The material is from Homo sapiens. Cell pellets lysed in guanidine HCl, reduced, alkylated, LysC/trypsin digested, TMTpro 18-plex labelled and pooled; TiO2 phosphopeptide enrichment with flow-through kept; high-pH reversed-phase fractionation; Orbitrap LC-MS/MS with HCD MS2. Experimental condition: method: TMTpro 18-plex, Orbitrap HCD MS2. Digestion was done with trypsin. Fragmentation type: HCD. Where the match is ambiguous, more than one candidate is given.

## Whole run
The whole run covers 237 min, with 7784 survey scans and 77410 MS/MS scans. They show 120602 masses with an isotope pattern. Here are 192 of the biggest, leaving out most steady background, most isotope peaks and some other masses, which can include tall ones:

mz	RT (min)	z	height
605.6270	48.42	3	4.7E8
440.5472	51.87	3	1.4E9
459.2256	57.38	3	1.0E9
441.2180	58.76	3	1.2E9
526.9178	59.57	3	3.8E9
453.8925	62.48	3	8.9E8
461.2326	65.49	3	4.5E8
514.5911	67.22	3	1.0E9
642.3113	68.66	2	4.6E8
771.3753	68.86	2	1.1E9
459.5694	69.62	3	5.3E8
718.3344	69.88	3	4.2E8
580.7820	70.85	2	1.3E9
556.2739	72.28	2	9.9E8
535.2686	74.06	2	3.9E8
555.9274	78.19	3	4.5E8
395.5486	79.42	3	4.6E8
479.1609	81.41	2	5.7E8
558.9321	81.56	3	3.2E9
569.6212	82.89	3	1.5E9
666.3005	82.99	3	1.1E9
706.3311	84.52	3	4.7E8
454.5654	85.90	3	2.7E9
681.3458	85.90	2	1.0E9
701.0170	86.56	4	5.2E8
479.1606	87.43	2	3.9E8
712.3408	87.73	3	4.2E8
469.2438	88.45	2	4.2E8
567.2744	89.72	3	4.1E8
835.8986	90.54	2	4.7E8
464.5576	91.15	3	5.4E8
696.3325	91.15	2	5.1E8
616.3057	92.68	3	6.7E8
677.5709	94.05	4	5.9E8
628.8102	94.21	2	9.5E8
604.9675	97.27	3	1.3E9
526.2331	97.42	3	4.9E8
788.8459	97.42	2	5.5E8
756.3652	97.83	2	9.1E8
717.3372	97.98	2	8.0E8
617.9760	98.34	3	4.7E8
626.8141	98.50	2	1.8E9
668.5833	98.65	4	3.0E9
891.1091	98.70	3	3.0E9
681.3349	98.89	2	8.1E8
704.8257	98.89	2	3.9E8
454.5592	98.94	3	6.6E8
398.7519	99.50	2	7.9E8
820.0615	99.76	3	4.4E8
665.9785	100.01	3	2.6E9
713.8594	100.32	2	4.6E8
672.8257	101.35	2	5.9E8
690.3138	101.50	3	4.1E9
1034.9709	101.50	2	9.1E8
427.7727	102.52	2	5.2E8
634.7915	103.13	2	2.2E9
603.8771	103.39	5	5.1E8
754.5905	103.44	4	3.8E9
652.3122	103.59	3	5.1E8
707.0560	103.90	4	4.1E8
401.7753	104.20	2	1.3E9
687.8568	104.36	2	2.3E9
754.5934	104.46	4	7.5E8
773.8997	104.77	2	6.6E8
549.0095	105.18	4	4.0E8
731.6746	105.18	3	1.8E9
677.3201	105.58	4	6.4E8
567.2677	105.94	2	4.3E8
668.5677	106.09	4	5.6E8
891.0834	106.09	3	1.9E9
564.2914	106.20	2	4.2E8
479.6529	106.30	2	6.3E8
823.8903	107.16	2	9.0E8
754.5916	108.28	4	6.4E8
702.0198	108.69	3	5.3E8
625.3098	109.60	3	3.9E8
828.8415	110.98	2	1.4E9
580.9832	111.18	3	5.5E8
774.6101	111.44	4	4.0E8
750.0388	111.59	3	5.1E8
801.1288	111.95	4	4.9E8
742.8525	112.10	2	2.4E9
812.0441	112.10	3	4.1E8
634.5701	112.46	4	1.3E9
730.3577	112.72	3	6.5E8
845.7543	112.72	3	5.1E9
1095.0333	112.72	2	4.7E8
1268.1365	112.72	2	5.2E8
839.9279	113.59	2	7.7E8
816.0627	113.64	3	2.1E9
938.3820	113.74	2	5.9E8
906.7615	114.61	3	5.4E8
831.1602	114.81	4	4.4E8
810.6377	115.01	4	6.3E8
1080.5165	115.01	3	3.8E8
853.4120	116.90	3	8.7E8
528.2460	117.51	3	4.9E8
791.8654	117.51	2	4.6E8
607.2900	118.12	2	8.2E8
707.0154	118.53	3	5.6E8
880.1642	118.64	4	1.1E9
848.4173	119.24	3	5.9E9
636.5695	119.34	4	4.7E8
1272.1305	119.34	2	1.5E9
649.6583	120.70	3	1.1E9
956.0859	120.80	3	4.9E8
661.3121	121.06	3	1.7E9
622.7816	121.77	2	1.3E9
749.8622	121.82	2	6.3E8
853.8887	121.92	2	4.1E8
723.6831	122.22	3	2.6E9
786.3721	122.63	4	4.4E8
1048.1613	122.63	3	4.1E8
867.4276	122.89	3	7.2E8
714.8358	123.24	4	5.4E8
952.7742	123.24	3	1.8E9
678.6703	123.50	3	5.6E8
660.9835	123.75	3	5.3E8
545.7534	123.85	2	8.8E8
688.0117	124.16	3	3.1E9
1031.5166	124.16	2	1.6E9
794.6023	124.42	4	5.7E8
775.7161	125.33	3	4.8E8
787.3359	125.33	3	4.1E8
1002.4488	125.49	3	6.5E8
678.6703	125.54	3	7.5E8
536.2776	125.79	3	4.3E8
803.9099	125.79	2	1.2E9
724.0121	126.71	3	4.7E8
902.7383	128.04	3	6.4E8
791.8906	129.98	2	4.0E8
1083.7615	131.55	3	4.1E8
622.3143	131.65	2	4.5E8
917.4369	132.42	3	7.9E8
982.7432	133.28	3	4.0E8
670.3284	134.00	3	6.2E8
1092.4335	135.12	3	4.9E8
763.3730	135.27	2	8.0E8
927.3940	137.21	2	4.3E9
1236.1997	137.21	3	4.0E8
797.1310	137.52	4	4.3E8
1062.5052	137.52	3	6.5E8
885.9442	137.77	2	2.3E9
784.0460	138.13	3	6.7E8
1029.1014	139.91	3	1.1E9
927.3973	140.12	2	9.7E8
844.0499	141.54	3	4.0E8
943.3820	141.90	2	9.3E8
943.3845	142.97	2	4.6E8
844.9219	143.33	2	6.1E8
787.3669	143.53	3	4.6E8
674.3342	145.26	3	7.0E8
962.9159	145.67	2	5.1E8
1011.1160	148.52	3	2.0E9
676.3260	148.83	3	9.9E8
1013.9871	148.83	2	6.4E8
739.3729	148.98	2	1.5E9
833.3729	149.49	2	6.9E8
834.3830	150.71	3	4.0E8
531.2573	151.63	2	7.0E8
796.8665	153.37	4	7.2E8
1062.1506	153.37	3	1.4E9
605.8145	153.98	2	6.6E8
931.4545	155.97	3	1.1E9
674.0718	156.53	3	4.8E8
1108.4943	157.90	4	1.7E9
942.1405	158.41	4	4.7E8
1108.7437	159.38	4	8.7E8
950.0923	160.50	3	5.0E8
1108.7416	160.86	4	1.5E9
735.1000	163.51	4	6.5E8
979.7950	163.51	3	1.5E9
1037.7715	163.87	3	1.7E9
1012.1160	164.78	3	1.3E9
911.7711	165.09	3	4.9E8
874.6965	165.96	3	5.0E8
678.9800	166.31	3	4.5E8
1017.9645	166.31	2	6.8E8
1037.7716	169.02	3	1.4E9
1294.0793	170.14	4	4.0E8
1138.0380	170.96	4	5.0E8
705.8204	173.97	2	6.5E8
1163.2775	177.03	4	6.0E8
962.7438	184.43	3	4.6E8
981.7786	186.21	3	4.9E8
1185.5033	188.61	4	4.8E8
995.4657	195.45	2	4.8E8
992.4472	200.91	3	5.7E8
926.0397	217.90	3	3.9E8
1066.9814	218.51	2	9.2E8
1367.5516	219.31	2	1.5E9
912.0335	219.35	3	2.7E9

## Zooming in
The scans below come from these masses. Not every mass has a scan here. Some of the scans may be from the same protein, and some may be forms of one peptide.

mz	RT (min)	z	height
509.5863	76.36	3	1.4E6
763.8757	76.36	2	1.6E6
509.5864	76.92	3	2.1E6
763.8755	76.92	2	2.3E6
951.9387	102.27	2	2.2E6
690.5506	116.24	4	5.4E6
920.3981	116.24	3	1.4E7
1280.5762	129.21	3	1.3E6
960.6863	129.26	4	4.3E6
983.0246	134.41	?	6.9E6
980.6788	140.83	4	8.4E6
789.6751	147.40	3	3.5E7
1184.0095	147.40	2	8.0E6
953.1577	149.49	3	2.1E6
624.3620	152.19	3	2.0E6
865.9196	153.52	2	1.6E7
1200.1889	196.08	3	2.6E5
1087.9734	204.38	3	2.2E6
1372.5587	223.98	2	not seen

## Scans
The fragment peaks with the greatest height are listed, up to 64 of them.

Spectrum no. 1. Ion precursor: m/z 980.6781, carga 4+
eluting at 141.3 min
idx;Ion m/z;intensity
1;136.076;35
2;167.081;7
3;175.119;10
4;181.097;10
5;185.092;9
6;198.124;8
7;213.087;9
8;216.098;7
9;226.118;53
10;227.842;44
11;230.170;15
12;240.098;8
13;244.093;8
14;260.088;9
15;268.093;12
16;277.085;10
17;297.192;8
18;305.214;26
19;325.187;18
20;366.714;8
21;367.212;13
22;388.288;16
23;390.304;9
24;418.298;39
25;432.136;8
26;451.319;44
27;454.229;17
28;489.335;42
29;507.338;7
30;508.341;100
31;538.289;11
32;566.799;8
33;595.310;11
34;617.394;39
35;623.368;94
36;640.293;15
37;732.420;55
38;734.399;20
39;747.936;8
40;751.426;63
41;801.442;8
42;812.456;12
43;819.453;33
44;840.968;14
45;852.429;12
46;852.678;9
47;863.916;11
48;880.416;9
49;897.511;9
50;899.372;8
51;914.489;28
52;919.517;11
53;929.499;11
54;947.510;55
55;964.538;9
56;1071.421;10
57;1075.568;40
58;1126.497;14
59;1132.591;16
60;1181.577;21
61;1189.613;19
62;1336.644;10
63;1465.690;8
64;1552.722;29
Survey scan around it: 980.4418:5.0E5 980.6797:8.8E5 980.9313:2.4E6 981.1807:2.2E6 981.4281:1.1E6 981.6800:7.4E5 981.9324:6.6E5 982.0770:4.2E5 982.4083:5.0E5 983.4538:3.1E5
Peak annotations:
  136.076 imm(Y)
  167.081 internal-SP-H2O
  185.092 internal-SP
  198.124 internal-PQ-CO
  216.098 internal-SQ
  226.118 internal-PQ
  244.093 internal-QD
  260.088 internal-DSG
  277.085 internal-M(ox)E
  305.214 intact tag
  325.187 internal-PQV
  367.212 y4-H2O^2
  390.304 a1
  418.298 b1
  451.319 y1
  454.229 internal-PQVE
  489.335 b2
  508.341 y2
  617.394 b3
  623.368 y3
  640.293 internal-PQVEAD
  732.420 b4
  734.399 y4-NH3
  751.426 y4
  801.442 b5-H2O
  819.453 b5
  914.489 y5
  919.517 a6
  929.499 b6-H2O
  947.510 b6
  1075.568 b7
  1132.591 b8
  1189.613 b9
  1336.644 b10
  1465.690 b11
  1552.722 b12
Sequence: (tmtpro)-LAQDSQQGGM(ox)ESPQVEADSGDGDSS(ph)EYQDGK(tmtpro), probability 0.25; else (tmtpro)-LAQDSQQGGM(ox)ESPQVEADS(ph)GDGDSSEYQDGK(tmtpro), probability 0.25; else (tmtpro)-LAQDSQQGGM(ox)ESPQVEADSGDGDS(ph)SEYQDGK(tmtpro), probability 0.25; else (tmtpro)-LAQDSQQGGM(ox)ES(ph)PQVEADSGDGDSSEYQDGK(tmtpro), probability 0.20
The fragments leave the site open.
From: DNA (cytosine-5)-methyltransferase 3B (DNMT3B, Q9UBC3)

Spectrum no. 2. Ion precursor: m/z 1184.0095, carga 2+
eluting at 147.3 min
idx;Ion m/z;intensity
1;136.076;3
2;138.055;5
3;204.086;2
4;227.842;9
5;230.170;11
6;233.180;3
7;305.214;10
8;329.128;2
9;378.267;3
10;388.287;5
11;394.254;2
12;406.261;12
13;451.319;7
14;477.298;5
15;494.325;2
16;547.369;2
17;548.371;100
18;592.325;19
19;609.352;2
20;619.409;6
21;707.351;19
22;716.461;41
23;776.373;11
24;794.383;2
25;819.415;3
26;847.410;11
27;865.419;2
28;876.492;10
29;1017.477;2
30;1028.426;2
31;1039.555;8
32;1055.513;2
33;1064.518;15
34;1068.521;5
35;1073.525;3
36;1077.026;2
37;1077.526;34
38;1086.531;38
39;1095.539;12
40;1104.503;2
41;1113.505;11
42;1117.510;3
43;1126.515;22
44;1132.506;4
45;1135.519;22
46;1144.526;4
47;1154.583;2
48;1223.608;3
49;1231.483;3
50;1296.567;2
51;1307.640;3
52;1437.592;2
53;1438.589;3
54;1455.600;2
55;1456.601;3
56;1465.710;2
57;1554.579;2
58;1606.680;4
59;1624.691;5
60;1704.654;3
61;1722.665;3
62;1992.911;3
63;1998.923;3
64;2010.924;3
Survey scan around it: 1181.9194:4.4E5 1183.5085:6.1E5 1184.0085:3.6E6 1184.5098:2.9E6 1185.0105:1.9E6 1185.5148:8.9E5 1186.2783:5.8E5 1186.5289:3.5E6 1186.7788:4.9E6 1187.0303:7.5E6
Peak annotations:
  136.076 imm(Y)
  305.214 intact tag
  329.128 internal-C(cam)PA
  378.267 a1
  406.261 b1
  451.319 y1
  477.298 b2
  548.371 y2
  592.325 b3
  619.409 y3
  707.351 b4
  716.461 y4
  776.373 b5-H2O
  794.383 b5
  847.410 b6-H2O
  865.419 b6
  876.492 y5
  1028.426 b7-H2O
  1039.555 y6
  1154.583 y7
  1223.608 y8-H3PO4
Sequence: (tmtpro)-TADDSAT(ph)S(ph)DYC(cam)PAPK(tmtpro), probability 0.90
From: DNA (cytosine-5)-methyltransferase 3B (DNMT3B, Q9UBC3)

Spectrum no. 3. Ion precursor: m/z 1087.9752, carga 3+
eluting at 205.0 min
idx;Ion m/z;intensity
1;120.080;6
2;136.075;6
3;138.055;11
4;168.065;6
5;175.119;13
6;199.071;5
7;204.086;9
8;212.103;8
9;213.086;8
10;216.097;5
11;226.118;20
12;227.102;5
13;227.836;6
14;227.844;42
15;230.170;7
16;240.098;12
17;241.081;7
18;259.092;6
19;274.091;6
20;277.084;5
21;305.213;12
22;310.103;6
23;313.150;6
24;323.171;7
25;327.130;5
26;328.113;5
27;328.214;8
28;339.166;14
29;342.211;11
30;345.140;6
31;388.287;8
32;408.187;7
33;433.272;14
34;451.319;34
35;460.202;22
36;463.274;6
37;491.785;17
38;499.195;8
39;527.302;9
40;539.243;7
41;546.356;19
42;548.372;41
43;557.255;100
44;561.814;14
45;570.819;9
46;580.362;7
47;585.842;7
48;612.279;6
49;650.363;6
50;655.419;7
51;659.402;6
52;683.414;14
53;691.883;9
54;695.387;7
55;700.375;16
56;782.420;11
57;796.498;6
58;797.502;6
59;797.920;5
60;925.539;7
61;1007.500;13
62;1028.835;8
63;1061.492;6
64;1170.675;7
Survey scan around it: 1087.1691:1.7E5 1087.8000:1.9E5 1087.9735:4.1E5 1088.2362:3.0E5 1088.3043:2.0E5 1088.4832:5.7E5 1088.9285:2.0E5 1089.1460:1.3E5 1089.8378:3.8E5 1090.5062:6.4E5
Peak annotations:
  305.213 intact tag
  342.211 b3^2
  433.272 b1
  451.319 y1
  463.274 b5^2
  527.302 b6^2
  546.356 b2
  655.419 a3
  683.414 b3
  925.539 b5
Sequence: (tmtpro)-QLHELQAK(tmtpro)ITALS(ph)EK(tmtpro)QK(tmtpro), probability 0.60; else (tmtpro)-QLHELQAK(tmtpro)IT(ph)ALSEK(tmtpro)QK(tmtpro), probability 0.30
The fragments leave the site open.
From: PHD finger protein 21A (PHF21A, Q96BD5)

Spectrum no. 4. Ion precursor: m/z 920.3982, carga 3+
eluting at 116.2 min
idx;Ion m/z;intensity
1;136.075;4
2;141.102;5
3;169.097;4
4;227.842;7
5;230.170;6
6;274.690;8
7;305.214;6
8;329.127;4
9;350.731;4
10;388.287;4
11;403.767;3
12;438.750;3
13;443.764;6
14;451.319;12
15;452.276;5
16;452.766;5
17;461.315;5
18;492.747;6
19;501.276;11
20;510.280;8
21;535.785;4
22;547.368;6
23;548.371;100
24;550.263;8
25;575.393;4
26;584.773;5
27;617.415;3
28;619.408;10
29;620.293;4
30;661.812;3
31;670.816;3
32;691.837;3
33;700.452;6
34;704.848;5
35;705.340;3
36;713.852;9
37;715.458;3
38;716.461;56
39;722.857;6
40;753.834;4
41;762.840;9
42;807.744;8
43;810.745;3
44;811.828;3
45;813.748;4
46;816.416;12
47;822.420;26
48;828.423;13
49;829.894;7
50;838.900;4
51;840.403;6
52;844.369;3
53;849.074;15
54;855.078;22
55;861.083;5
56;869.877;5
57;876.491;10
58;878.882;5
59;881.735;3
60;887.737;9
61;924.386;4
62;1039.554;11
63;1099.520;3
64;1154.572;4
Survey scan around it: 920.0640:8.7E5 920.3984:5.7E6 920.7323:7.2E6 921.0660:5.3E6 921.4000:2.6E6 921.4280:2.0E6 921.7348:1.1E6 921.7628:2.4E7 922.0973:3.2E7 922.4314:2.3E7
Compared with scan 2, the neutral mass is about 392.17 Da heavier. Shared peaks include that scan's y1, y2, y3, y4, y5, y6 and y7. Shifted by that mass: that scan's b4 to 1099.520 (b6 here).
Peak annotations:
  136.075 imm(Y)
  141.102 internal-PA-CO
  169.097 internal-PA
  274.690 y2^2
  305.214 intact tag
  329.127 internal-C(cam)PA
  350.731 b3-H3PO4^2
  438.750 y5^2
  443.764 b5-H3PO4^2
  451.319 y1
  461.315 b1
  492.747 b5^2
  501.276 b6-H3PO4^2
  548.371 y2
  550.263 b6^2
  584.773 b7-H3PO4^2
  617.415 b2
  619.408 y3
  620.293 b8-H3PO4^2
  670.816 b9-H3PO4^2
  700.452 b3-H3PO4
  716.461 y4
  811.828 b11-H3PO4^2
  876.491 y5
  887.737 precursor-H3PO4^3
  1039.554 y6
  1099.520 b6
  1154.572 y7
Sequence: (tmtpro)-RRT(ph)ADDS(ph)ATS(ph)DYC(cam)PAPK(tmtpro), probability 0.95
From: DNA (cytosine-5)-methyltransferase 3B (DNMT3B, Q9UBC3)

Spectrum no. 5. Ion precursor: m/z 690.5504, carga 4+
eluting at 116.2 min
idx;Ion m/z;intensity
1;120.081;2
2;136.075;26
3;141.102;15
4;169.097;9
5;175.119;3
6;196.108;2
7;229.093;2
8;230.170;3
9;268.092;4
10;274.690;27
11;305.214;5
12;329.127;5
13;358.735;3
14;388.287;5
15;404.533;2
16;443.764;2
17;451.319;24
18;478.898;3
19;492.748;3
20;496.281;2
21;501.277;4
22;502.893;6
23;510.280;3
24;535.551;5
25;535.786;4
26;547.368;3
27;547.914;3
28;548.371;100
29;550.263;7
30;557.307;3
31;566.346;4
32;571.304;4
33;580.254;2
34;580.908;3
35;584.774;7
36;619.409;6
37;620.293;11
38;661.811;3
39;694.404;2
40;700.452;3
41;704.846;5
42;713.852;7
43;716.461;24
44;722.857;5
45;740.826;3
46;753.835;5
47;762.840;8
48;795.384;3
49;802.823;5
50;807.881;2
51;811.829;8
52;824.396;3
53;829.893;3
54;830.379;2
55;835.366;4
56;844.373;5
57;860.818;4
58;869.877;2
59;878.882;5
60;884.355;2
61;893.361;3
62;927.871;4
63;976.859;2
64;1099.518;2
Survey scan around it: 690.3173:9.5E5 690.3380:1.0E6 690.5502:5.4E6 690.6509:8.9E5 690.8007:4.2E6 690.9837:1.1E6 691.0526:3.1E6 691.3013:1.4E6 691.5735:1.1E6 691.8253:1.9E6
The same neutral mass as scan 4, at another charge and at about the same time. Recurring here: scan 4's b5^2, b6, b6^2, y1, y2, y2^2, y3 and y4.
Peak annotations:
  136.075 imm(Y)
  141.102 internal-PA-CO
  169.097 internal-PA
  274.690 y2^2
  305.214 intact tag
  329.127 internal-C(cam)PA
  358.735 y4^2
  443.764 b5-H3PO4^2
  451.319 y1
  492.748 b5^2
  501.277 b6-H3PO4^2
  548.371 y2
  550.263 b6^2
  584.774 b7-H3PO4^2
  619.409 y3
  620.293 b8-H3PO4^2
  700.452 b3-H3PO4
  716.461 y4
  811.829 b11-H3PO4^2
  860.818 b11^2
  893.361 b12-H3PO4^2
  1099.518 b6
Sequence: (tmtpro)-RRT(ph)ADDS(ph)ATS(ph)DYC(cam)PAPK(tmtpro), probability 0.55; else (tmtpro)-RRT(ph)ADDS(ph)AT(ph)SDYC(cam)PAPK(tmtpro), probability 0.40
The fragments leave the site open.
From: DNA (cytosine-5)-methyltransferase 3B (DNMT3B, Q9UBC3)

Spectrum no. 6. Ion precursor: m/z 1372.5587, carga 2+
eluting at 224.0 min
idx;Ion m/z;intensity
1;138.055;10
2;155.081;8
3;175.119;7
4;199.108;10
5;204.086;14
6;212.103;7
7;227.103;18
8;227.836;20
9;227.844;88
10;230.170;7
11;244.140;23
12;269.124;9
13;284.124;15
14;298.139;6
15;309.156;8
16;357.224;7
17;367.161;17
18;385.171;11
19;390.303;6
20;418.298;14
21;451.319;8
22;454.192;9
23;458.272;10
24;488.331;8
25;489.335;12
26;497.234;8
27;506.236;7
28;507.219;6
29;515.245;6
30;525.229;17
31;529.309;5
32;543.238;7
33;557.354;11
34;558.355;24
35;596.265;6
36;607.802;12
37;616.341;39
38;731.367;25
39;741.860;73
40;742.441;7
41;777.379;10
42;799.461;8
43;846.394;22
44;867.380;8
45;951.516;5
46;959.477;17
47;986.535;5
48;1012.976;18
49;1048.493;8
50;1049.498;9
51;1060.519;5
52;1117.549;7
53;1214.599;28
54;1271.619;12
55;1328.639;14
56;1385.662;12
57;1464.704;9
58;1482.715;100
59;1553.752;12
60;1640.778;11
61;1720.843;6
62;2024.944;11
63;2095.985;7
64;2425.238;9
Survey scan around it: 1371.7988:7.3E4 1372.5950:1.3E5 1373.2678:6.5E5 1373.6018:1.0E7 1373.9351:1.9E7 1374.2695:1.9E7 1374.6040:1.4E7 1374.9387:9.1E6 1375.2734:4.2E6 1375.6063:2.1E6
Peak annotations: -
Sequence: no confident match

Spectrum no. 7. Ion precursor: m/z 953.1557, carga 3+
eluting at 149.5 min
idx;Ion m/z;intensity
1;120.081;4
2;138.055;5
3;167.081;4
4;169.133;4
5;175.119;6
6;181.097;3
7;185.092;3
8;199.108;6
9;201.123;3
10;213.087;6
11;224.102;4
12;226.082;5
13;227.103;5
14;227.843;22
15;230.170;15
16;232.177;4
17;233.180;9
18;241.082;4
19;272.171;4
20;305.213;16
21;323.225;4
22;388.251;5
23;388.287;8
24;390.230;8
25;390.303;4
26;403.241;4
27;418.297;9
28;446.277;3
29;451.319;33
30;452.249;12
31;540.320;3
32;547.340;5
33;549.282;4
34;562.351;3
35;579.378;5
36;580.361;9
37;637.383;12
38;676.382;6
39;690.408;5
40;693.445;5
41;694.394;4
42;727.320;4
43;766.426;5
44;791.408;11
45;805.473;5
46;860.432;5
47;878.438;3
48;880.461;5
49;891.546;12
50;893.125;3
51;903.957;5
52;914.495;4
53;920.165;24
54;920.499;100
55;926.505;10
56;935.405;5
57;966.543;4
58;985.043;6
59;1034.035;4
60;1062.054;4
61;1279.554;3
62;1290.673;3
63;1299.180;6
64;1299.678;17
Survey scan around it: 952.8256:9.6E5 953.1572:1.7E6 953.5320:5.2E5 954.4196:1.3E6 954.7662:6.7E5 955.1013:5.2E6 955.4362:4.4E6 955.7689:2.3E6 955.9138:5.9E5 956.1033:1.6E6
Peak annotations: -
Sequence: unknown

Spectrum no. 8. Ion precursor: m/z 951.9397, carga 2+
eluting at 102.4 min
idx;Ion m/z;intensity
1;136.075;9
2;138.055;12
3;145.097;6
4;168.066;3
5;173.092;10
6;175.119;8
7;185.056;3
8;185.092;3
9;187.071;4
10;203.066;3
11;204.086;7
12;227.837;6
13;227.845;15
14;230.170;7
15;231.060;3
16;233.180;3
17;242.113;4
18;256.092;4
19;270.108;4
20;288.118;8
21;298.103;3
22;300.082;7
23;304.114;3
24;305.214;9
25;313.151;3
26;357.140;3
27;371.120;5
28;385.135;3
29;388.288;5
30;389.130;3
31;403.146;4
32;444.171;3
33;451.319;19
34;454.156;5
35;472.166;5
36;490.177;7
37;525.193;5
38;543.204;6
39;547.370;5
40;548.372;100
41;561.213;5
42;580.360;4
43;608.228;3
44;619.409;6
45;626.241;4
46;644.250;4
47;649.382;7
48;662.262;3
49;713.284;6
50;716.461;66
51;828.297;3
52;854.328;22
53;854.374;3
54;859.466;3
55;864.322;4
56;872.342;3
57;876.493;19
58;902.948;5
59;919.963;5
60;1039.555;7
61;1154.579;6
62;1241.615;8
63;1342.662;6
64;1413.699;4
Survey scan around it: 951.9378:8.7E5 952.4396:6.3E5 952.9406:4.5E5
Compared with scan 2, the neutral mass is about 464.14 Da lighter. The peaks in common include scan 2's y1, y2, y3, y4, y5, y6 and y7.
Peak annotations:
  136.075 imm(Y)
  145.097 a2
  173.092 b2
  185.056 internal-DS-H2O
  187.071 internal-AD
  203.066 internal-DS
  231.060 internal-DD
  270.108 b3-H2O
  288.118 b3
  304.114 internal-TSD
  305.214 intact tag
  385.135 b4-H2O
  389.130 internal-ADDS
  403.146 b4
  451.319 y1
  472.166 b5-H2O
  490.177 b5
  543.204 b6-H2O
  548.372 y2
  561.213 b6
  619.409 y3
  644.250 b7-H2O
  662.262 b7
  716.461 y4
  859.466 y5-NH3
  864.322 b9
  876.493 y5
  1039.555 y6
  1154.579 y7
  1241.615 y8
  1342.662 y9
  1413.699 y10
Sequence: TADDSATSDYC(cam)PAPK(tmtpro), probability 0.99
From: DNA (cytosine-5)-methyltransferase 3B (DNMT3B, Q9UBC3)

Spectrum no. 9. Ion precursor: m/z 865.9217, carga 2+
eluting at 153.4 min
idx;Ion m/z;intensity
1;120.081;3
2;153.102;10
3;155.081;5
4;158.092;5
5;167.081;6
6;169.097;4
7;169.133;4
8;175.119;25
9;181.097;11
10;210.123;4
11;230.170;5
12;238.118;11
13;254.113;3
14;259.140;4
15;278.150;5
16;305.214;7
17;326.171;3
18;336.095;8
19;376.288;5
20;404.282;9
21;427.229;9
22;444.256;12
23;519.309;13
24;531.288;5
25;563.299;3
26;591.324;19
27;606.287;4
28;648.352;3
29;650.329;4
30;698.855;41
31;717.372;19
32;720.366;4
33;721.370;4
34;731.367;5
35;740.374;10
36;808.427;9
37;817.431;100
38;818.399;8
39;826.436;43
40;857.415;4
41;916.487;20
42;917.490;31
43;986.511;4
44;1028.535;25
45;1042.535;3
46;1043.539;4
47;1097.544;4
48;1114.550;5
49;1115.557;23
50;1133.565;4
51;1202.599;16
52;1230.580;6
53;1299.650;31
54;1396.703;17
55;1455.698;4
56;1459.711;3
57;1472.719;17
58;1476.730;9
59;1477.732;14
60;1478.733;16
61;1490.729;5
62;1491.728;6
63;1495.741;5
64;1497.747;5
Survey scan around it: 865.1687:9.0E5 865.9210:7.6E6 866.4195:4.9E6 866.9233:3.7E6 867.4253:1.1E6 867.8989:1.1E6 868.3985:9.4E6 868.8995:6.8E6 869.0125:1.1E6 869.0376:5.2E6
Peak annotations:
  120.081 imm(F)
  158.092 y1-NH3
  175.119 y1
  259.140 y2-NH3
  305.214 intact tag
  326.171 internal-PVE
  376.288 a1
  404.282 b1
  427.229 y4-NH3
  444.256 y4
  519.309 b2
  591.324 y5
  648.352 b3
  717.372 b4-H3PO4
  720.366 y6
  916.487 y8
  1042.535 b7-H3PO4
  1043.539 b7-H3PO4 isotope
  1114.550 y10-H3PO4
Sequence: (tmtpro)-VDES(ph)PVEFPATR, probability 0.99
From: DNA (cytosine-5)-methyltransferase 3B (DNMT3B, Q9UBC3)

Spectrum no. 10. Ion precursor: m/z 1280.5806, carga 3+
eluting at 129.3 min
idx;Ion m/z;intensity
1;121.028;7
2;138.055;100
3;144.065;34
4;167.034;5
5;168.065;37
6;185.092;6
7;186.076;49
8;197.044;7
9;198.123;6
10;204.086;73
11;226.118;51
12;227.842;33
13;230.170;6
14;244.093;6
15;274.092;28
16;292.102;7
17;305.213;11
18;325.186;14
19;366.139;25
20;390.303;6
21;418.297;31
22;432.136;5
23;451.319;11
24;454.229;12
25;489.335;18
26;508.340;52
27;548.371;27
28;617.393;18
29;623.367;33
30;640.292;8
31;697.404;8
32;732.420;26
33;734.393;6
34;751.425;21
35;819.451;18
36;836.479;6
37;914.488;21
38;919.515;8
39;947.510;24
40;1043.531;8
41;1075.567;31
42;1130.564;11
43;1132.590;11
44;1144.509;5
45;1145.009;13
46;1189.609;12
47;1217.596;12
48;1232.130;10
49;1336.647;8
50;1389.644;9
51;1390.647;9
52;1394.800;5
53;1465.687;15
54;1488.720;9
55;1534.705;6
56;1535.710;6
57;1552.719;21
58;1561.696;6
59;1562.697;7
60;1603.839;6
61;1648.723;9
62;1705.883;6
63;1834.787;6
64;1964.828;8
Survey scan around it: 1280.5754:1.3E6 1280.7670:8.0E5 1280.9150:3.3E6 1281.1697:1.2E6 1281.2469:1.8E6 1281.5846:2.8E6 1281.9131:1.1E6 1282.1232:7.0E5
Peak annotations:
  185.092 internal-SP
  198.123 internal-PQ-CO
  226.118 internal-PQ
  244.093 internal-QD
  305.213 intact tag
  325.186 internal-PQV
  390.303 a1
  418.297 b1
  451.319 y1
  454.229 internal-PQVE
  489.335 b2
  508.340 y2
  617.393 b3
  623.367 y3
  640.292 internal-PQVEAD
  732.420 b4
  734.393 y4-NH3
  751.425 y4
  819.451 b5
  914.488 y5
  919.515 a6
  947.510 b6
  1043.531 y6
  1075.567 b7
  1130.564 y7
  1132.590 b8
  1144.509 y19^2
  1145.009 y19^2 isotope
  1189.609 b9
  1217.596 y8
  1336.647 b10
  1389.644 y10
  1390.647 y10 isotope
  1465.687 b11
  1488.720 b12-CH4SO
  1534.705 b12-H2O
  1535.710 b12-H2O isotope
  1552.719 b12
  1561.696 y12
  1562.697 y12 isotope
  1648.723 y13
  1834.787 y15
Sequence: (tmtpro)-LAQDSQQGGM(ox)ESPQVEADSGDGDSSEYQDGK(tmtpro), probability 0.99
From: DNA (cytosine-5)-methyltransferase 3B (DNMT3B, Q9UBC3)

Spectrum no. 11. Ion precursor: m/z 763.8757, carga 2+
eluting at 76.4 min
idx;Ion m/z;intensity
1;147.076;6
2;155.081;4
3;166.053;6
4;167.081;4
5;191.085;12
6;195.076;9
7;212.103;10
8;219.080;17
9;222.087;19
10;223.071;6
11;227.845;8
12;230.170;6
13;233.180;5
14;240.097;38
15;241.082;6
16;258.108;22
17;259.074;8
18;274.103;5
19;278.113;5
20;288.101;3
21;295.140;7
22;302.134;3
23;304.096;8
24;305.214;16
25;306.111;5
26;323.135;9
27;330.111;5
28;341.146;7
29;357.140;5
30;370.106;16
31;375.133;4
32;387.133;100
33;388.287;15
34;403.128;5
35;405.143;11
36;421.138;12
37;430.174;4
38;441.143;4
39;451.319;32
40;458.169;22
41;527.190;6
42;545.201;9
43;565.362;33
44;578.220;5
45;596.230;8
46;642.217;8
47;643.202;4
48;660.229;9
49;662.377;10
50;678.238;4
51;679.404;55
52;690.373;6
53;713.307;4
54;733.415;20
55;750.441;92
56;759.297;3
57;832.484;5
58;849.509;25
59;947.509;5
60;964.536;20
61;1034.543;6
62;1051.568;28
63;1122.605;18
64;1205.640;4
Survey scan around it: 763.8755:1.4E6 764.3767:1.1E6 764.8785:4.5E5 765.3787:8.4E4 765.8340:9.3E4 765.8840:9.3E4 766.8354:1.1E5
Peak annotations:
  191.085 internal-M(ox)A-CO
  219.080 internal-M(ox)A
  240.097 b2-H2O
  241.082 b2-NH3
  258.108 b2
  274.103 internal-ASD
  288.101 internal-M(ox)AS-H2O
  302.134 internal-SDV
  305.214 intact tag
  306.111 internal-M(ox)AS
  341.146 b3-CH4SO
  387.133 b3-H2O
  405.143 b3
  421.138 internal-M(ox)ASD
  451.319 y1
  458.169 b4-H2O
  545.201 b5-H2O
  565.362 y2
  660.229 b6-H2O
  662.377 y3-NH3
  678.238 b6
  679.404 y3
  713.307 b7-CH4SO
  733.415 y4-NH3
  750.441 y4
  759.297 b7-H2O
  832.484 y5-NH3
  849.509 y5
  947.509 y6-NH3
  964.536 y6
  1034.543 y7-NH3
  1051.568 y7
  1122.605 y8
  1205.640 y9-CH4SO
Sequence: EQM(ox)ASDVANNK(tmtpro), probability 0.99
From: DNA (cytosine-5)-methyltransferase 3B (DNMT3B, Q9UBC3)

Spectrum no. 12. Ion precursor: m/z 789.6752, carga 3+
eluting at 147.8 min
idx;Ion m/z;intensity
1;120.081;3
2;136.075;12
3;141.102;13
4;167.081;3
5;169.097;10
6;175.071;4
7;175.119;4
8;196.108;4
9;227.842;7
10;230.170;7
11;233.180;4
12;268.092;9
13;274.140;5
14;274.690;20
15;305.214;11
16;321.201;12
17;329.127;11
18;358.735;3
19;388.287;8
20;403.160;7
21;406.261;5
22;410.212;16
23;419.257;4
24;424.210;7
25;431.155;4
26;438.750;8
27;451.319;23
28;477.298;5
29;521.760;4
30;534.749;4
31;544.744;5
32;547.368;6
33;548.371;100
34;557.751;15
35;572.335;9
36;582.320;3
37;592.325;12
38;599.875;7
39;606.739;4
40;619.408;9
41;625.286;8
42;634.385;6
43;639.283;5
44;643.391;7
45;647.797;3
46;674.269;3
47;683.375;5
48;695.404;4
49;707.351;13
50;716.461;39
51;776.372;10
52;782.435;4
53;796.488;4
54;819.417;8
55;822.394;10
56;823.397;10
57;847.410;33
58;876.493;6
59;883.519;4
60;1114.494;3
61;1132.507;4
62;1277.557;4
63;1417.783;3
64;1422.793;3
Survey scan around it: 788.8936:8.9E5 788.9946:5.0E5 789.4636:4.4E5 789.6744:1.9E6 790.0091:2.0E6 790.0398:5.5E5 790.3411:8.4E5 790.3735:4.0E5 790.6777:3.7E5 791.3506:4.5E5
Same neutral mass as scan 2, in a different charge state and at about the same time. A modification may sit on another residue here, which would move the fragments between the two sites. Recurring here: that scan's b2, b3, b4, y1, y2, y3, y4 and y5.
Peak annotations:
  136.075 imm(Y)
  141.102 internal-PA-CO
  169.097 internal-PA
  274.690 y2^2
  305.214 intact tag
  329.127 internal-C(cam)PA
  358.735 y4^2
  406.261 b1
  438.750 y5^2
  451.319 y1
  477.298 b2
  548.371 y2
  592.325 b3
  619.408 y3
  707.351 b4
  716.461 y4
  776.372 b5-H3PO4
  847.410 b6-H3PO4
  876.493 y5
Sequence: (tmtpro)-TADDS(ph)ATS(ph)DYC(cam)PAPK(tmtpro), probability 0.65; else (tmtpro)-TADDS(ph)AT(ph)SDYC(cam)PAPK(tmtpro), probability 0.20; else (tmtpro)-TADDS(ph)ATSDY(ph)C(cam)PAPK(tmtpro), probability 0.10
The fragments leave the site open.
From: DNA (cytosine-5)-methyltransferase 3B (DNMT3B, Q9UBC3)

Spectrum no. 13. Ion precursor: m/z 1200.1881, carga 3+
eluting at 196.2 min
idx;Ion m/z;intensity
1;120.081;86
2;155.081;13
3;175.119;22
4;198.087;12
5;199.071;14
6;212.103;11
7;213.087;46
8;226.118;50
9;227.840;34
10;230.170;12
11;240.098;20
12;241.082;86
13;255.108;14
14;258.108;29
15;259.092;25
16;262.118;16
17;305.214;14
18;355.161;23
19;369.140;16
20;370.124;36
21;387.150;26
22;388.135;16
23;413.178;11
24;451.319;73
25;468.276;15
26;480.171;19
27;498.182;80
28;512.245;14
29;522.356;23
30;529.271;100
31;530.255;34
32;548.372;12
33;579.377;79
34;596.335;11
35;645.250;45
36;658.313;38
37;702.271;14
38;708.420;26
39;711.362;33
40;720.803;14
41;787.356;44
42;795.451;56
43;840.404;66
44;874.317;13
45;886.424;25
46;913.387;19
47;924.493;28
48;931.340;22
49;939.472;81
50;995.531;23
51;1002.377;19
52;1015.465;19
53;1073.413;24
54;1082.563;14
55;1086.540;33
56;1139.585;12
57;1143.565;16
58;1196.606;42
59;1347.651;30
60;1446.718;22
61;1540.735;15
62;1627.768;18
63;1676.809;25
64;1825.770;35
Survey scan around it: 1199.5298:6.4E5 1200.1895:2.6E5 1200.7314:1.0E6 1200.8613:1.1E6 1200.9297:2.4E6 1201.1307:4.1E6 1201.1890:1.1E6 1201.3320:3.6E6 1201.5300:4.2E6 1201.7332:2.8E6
Peak annotations: -
Sequence: no reliable match

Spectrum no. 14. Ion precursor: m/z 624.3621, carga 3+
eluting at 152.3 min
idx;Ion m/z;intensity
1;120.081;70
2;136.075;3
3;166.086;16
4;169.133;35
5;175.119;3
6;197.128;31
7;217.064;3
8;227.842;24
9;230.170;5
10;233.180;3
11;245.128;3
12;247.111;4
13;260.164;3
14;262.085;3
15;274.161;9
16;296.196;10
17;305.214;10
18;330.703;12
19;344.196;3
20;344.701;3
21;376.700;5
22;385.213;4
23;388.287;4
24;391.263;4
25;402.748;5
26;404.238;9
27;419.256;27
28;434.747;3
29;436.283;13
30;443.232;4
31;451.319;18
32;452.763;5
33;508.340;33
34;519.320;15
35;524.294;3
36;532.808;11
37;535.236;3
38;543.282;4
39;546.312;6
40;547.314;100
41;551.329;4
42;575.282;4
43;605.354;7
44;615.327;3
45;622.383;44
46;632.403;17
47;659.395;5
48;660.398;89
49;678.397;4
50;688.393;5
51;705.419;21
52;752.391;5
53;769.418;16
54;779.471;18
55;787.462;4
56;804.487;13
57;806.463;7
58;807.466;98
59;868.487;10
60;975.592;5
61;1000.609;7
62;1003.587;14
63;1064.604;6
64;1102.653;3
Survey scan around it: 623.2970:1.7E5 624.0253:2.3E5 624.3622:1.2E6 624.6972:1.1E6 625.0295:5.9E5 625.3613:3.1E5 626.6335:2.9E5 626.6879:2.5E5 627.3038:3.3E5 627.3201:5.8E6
Peak annotations:
  120.081 imm(F)
  169.133 internal-PV-CO
  197.128 internal-PV
  245.128 internal-FP
  247.111 internal-VM(ox)
  262.085 internal-M(ox)N
  296.196 internal-PVV
  305.214 intact tag
  344.196 internal-FPV
  376.700 y4-NH3^2
  385.213 y4^2
  391.263 a1
  402.748 y5-CH4SO^2
  419.256 b1
  434.747 y5^2
  443.232 internal-PVVM(ox)
  451.319 y1
  508.340 y2
  519.320 a2
  524.294 y7-NH3^2
  532.808 y7^2
  547.314 b2
  605.354 y3-NH3
  622.383 y3
  632.403 a3
  660.398 b3
  705.419 y4-CH4SO
  752.391 y4-NH3
  769.418 y4
  779.471 a4
  804.487 y5-CH4SO
  807.466 b4
  868.487 y5
  975.592 a6
  1000.609 y7-CH4SO
  1003.587 b6
  1064.604 y7
  1102.653 b7
Sequence: (tmtpro)-NQLFPVVM(ox)NGK(tmtpro), probability 0.99
From: DNA (cytosine-5)-methyltransferase 3B (DNMT3B, Q9UBC3)

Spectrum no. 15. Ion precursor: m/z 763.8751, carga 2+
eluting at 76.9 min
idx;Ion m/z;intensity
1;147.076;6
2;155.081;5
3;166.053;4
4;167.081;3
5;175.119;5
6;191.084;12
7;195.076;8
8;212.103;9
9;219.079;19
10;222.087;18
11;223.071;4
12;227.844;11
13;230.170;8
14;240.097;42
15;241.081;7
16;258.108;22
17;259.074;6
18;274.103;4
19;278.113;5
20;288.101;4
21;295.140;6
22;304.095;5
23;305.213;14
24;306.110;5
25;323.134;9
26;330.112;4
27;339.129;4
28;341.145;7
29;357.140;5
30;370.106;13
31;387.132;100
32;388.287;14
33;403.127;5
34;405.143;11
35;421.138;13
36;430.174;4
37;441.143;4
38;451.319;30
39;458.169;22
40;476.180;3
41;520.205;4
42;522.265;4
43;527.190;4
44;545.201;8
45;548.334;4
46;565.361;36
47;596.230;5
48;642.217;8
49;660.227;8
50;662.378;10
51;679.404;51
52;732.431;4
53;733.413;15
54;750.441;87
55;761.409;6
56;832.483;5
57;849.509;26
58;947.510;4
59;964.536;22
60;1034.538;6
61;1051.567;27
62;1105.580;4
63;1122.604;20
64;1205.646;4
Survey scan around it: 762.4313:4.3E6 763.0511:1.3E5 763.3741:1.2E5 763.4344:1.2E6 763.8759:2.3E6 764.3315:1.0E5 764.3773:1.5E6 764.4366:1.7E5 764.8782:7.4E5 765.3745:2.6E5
Same precursor as scan 11. Recurring here: scan 11's y1, y2, y3, y4, y5, y6, y7 and y8.
Peak annotations:
  191.084 internal-M(ox)A-CO
  219.079 internal-M(ox)A
  240.097 b2-H2O
  241.081 b2-NH3
  258.108 b2
  274.103 internal-ASD
  288.101 internal-M(ox)AS-H2O
  305.213 intact tag
  306.110 internal-M(ox)AS
  341.145 b3-CH4SO
  387.132 b3-H2O
  405.143 b3
  421.138 internal-M(ox)ASD
  451.319 y1
  458.169 b4-H2O
  476.180 b4
  545.201 b5-H2O
  548.334 y2-NH3
  565.361 y2
  660.227 b6-H2O
  662.378 y3-NH3
  679.404 y3
  732.431 y4-H2O
  733.413 y4-NH3
  750.441 y4
  832.483 y5-NH3
  849.509 y5
  947.510 y6-NH3
  964.536 y6
  1034.538 y7-NH3
  1051.567 y7
  1105.580 y8-NH3
  1122.604 y8
  1205.646 y9-CH4SO
Sequence: EQM(ox)ASDVANNK(tmtpro), probability 0.99
From: DNA (cytosine-5)-methyltransferase 3B (DNMT3B, Q9UBC3)

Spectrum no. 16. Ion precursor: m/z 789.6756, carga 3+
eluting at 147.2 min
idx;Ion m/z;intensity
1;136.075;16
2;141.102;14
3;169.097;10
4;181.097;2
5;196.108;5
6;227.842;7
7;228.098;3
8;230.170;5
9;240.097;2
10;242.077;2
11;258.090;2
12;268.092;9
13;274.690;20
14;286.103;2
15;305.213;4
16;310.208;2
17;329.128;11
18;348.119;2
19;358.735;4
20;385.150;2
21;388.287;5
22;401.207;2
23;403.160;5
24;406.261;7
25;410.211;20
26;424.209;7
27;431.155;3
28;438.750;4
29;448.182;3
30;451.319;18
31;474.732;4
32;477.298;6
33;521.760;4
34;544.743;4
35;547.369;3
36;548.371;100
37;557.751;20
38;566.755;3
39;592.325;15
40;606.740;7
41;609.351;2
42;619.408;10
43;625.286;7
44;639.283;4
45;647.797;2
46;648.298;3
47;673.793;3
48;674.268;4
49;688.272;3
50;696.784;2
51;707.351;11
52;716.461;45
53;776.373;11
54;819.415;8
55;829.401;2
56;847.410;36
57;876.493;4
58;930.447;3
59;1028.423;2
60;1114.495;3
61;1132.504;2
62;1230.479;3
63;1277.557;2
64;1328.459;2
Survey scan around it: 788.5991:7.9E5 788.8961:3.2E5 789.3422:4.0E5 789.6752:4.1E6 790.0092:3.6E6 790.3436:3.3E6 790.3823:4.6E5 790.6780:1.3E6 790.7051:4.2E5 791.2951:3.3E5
Same neutral mass as scan 2, in a different charge state and at about the same time. A modification may sit on another residue here, which would move the fragments between the two sites. Recurring here: that scan's b2, b3, b4, y1, y2, y3, y4 and y5.
Peak annotations:
  136.075 imm(Y)
  141.102 internal-PA-CO
  169.097 internal-PA
  258.090 internal-C(cam)P
  274.690 y2^2
  305.213 intact tag
  310.208 y3^2
  329.128 internal-C(cam)PA
  358.735 y4^2
  406.261 b1
  438.750 y5^2
  451.319 y1
  477.298 b2
  548.371 y2
  592.325 b3
  619.408 y3
  707.351 b4
  716.461 y4
  776.373 b5-H3PO4
  847.410 b6-H3PO4
  876.493 y5
  1028.423 b7-H2O
  1230.479 b9-H3PO4
  1328.459 b9
Sequence: (tmtpro)-TADDS(ph)ATS(ph)DYC(cam)PAPK(tmtpro), probability 0.85; else (tmtpro)-TADDS(ph)AT(ph)SDYC(cam)PAPK(tmtpro), probability 0.10
The fragments leave the site open.
From: DNA (cytosine-5)-methyltransferase 3B (DNMT3B, Q9UBC3)

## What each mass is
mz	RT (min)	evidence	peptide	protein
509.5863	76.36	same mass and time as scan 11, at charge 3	EQM(ox)ASDVANNK(tmtpro)	DNMT3B
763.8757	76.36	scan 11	EQM(ox)ASDVANNK(tmtpro)	DNMT3B
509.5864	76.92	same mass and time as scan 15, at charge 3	EQM(ox)ASDVANNK(tmtpro)	DNMT3B
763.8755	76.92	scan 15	EQM(ox)ASDVANNK(tmtpro)	DNMT3B
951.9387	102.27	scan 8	TADDSATSDYC(cam)PAPK(tmtpro)	DNMT3B
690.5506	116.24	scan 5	(tmtpro)-RRT(ph)ADDS(ph)ATS(ph)DYC(cam)PAPK(tmtpro) (site uncertain)	DNMT3B
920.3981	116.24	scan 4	(tmtpro)-RRT(ph)ADDS(ph)ATS(ph)DYC(cam)PAPK(tmtpro)	DNMT3B
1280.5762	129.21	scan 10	(tmtpro)-LAQDSQQGGM(ox)ESPQVEADSGDGDSSEYQDGK(tmtpro)	DNMT3B
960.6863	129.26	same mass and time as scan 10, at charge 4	(tmtpro)-LAQDSQQGGM(ox)ESPQVEADSGDGDSSEYQDGK(tmtpro)	DNMT3B
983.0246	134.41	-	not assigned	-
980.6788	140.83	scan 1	(tmtpro)-LAQDSQQGGM(ox)ESPQVEADSGDGDSS(ph)EYQDGK(tmtpro) (site uncertain)	DNMT3B
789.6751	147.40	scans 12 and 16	(tmtpro)-TADDS(ph)ATS(ph)DYC(cam)PAPK(tmtpro) (site uncertain)	DNMT3B
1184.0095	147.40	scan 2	(tmtpro)-TADDSAT(ph)S(ph)DYC(cam)PAPK(tmtpro)	DNMT3B
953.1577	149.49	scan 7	not assigned	-
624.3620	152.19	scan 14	(tmtpro)-NQLFPVVM(ox)NGK(tmtpro)	DNMT3B
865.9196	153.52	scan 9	(tmtpro)-VDES(ph)PVEFPATR	DNMT3B
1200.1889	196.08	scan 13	not assigned	-
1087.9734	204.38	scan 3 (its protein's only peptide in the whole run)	(tmtpro)-QLHELQAK(tmtpro)ITALS(ph)EK(tmtpro)QK(tmtpro) (site uncertain)	PHF21A (rests on one peptide)
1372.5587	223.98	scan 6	not assigned	-

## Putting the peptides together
- Scans 1, 2, 4, 5, 8, 9, 10, 11, 12, 14, 15 and 16: 6 peptides of DNA (cytosine-5)-methyltransferase 3B (DNMT3B, Q9UBC3). These scans cover residues 133-144, 191-221, 381-397, 418-428 and 786-796 of its 853 residues.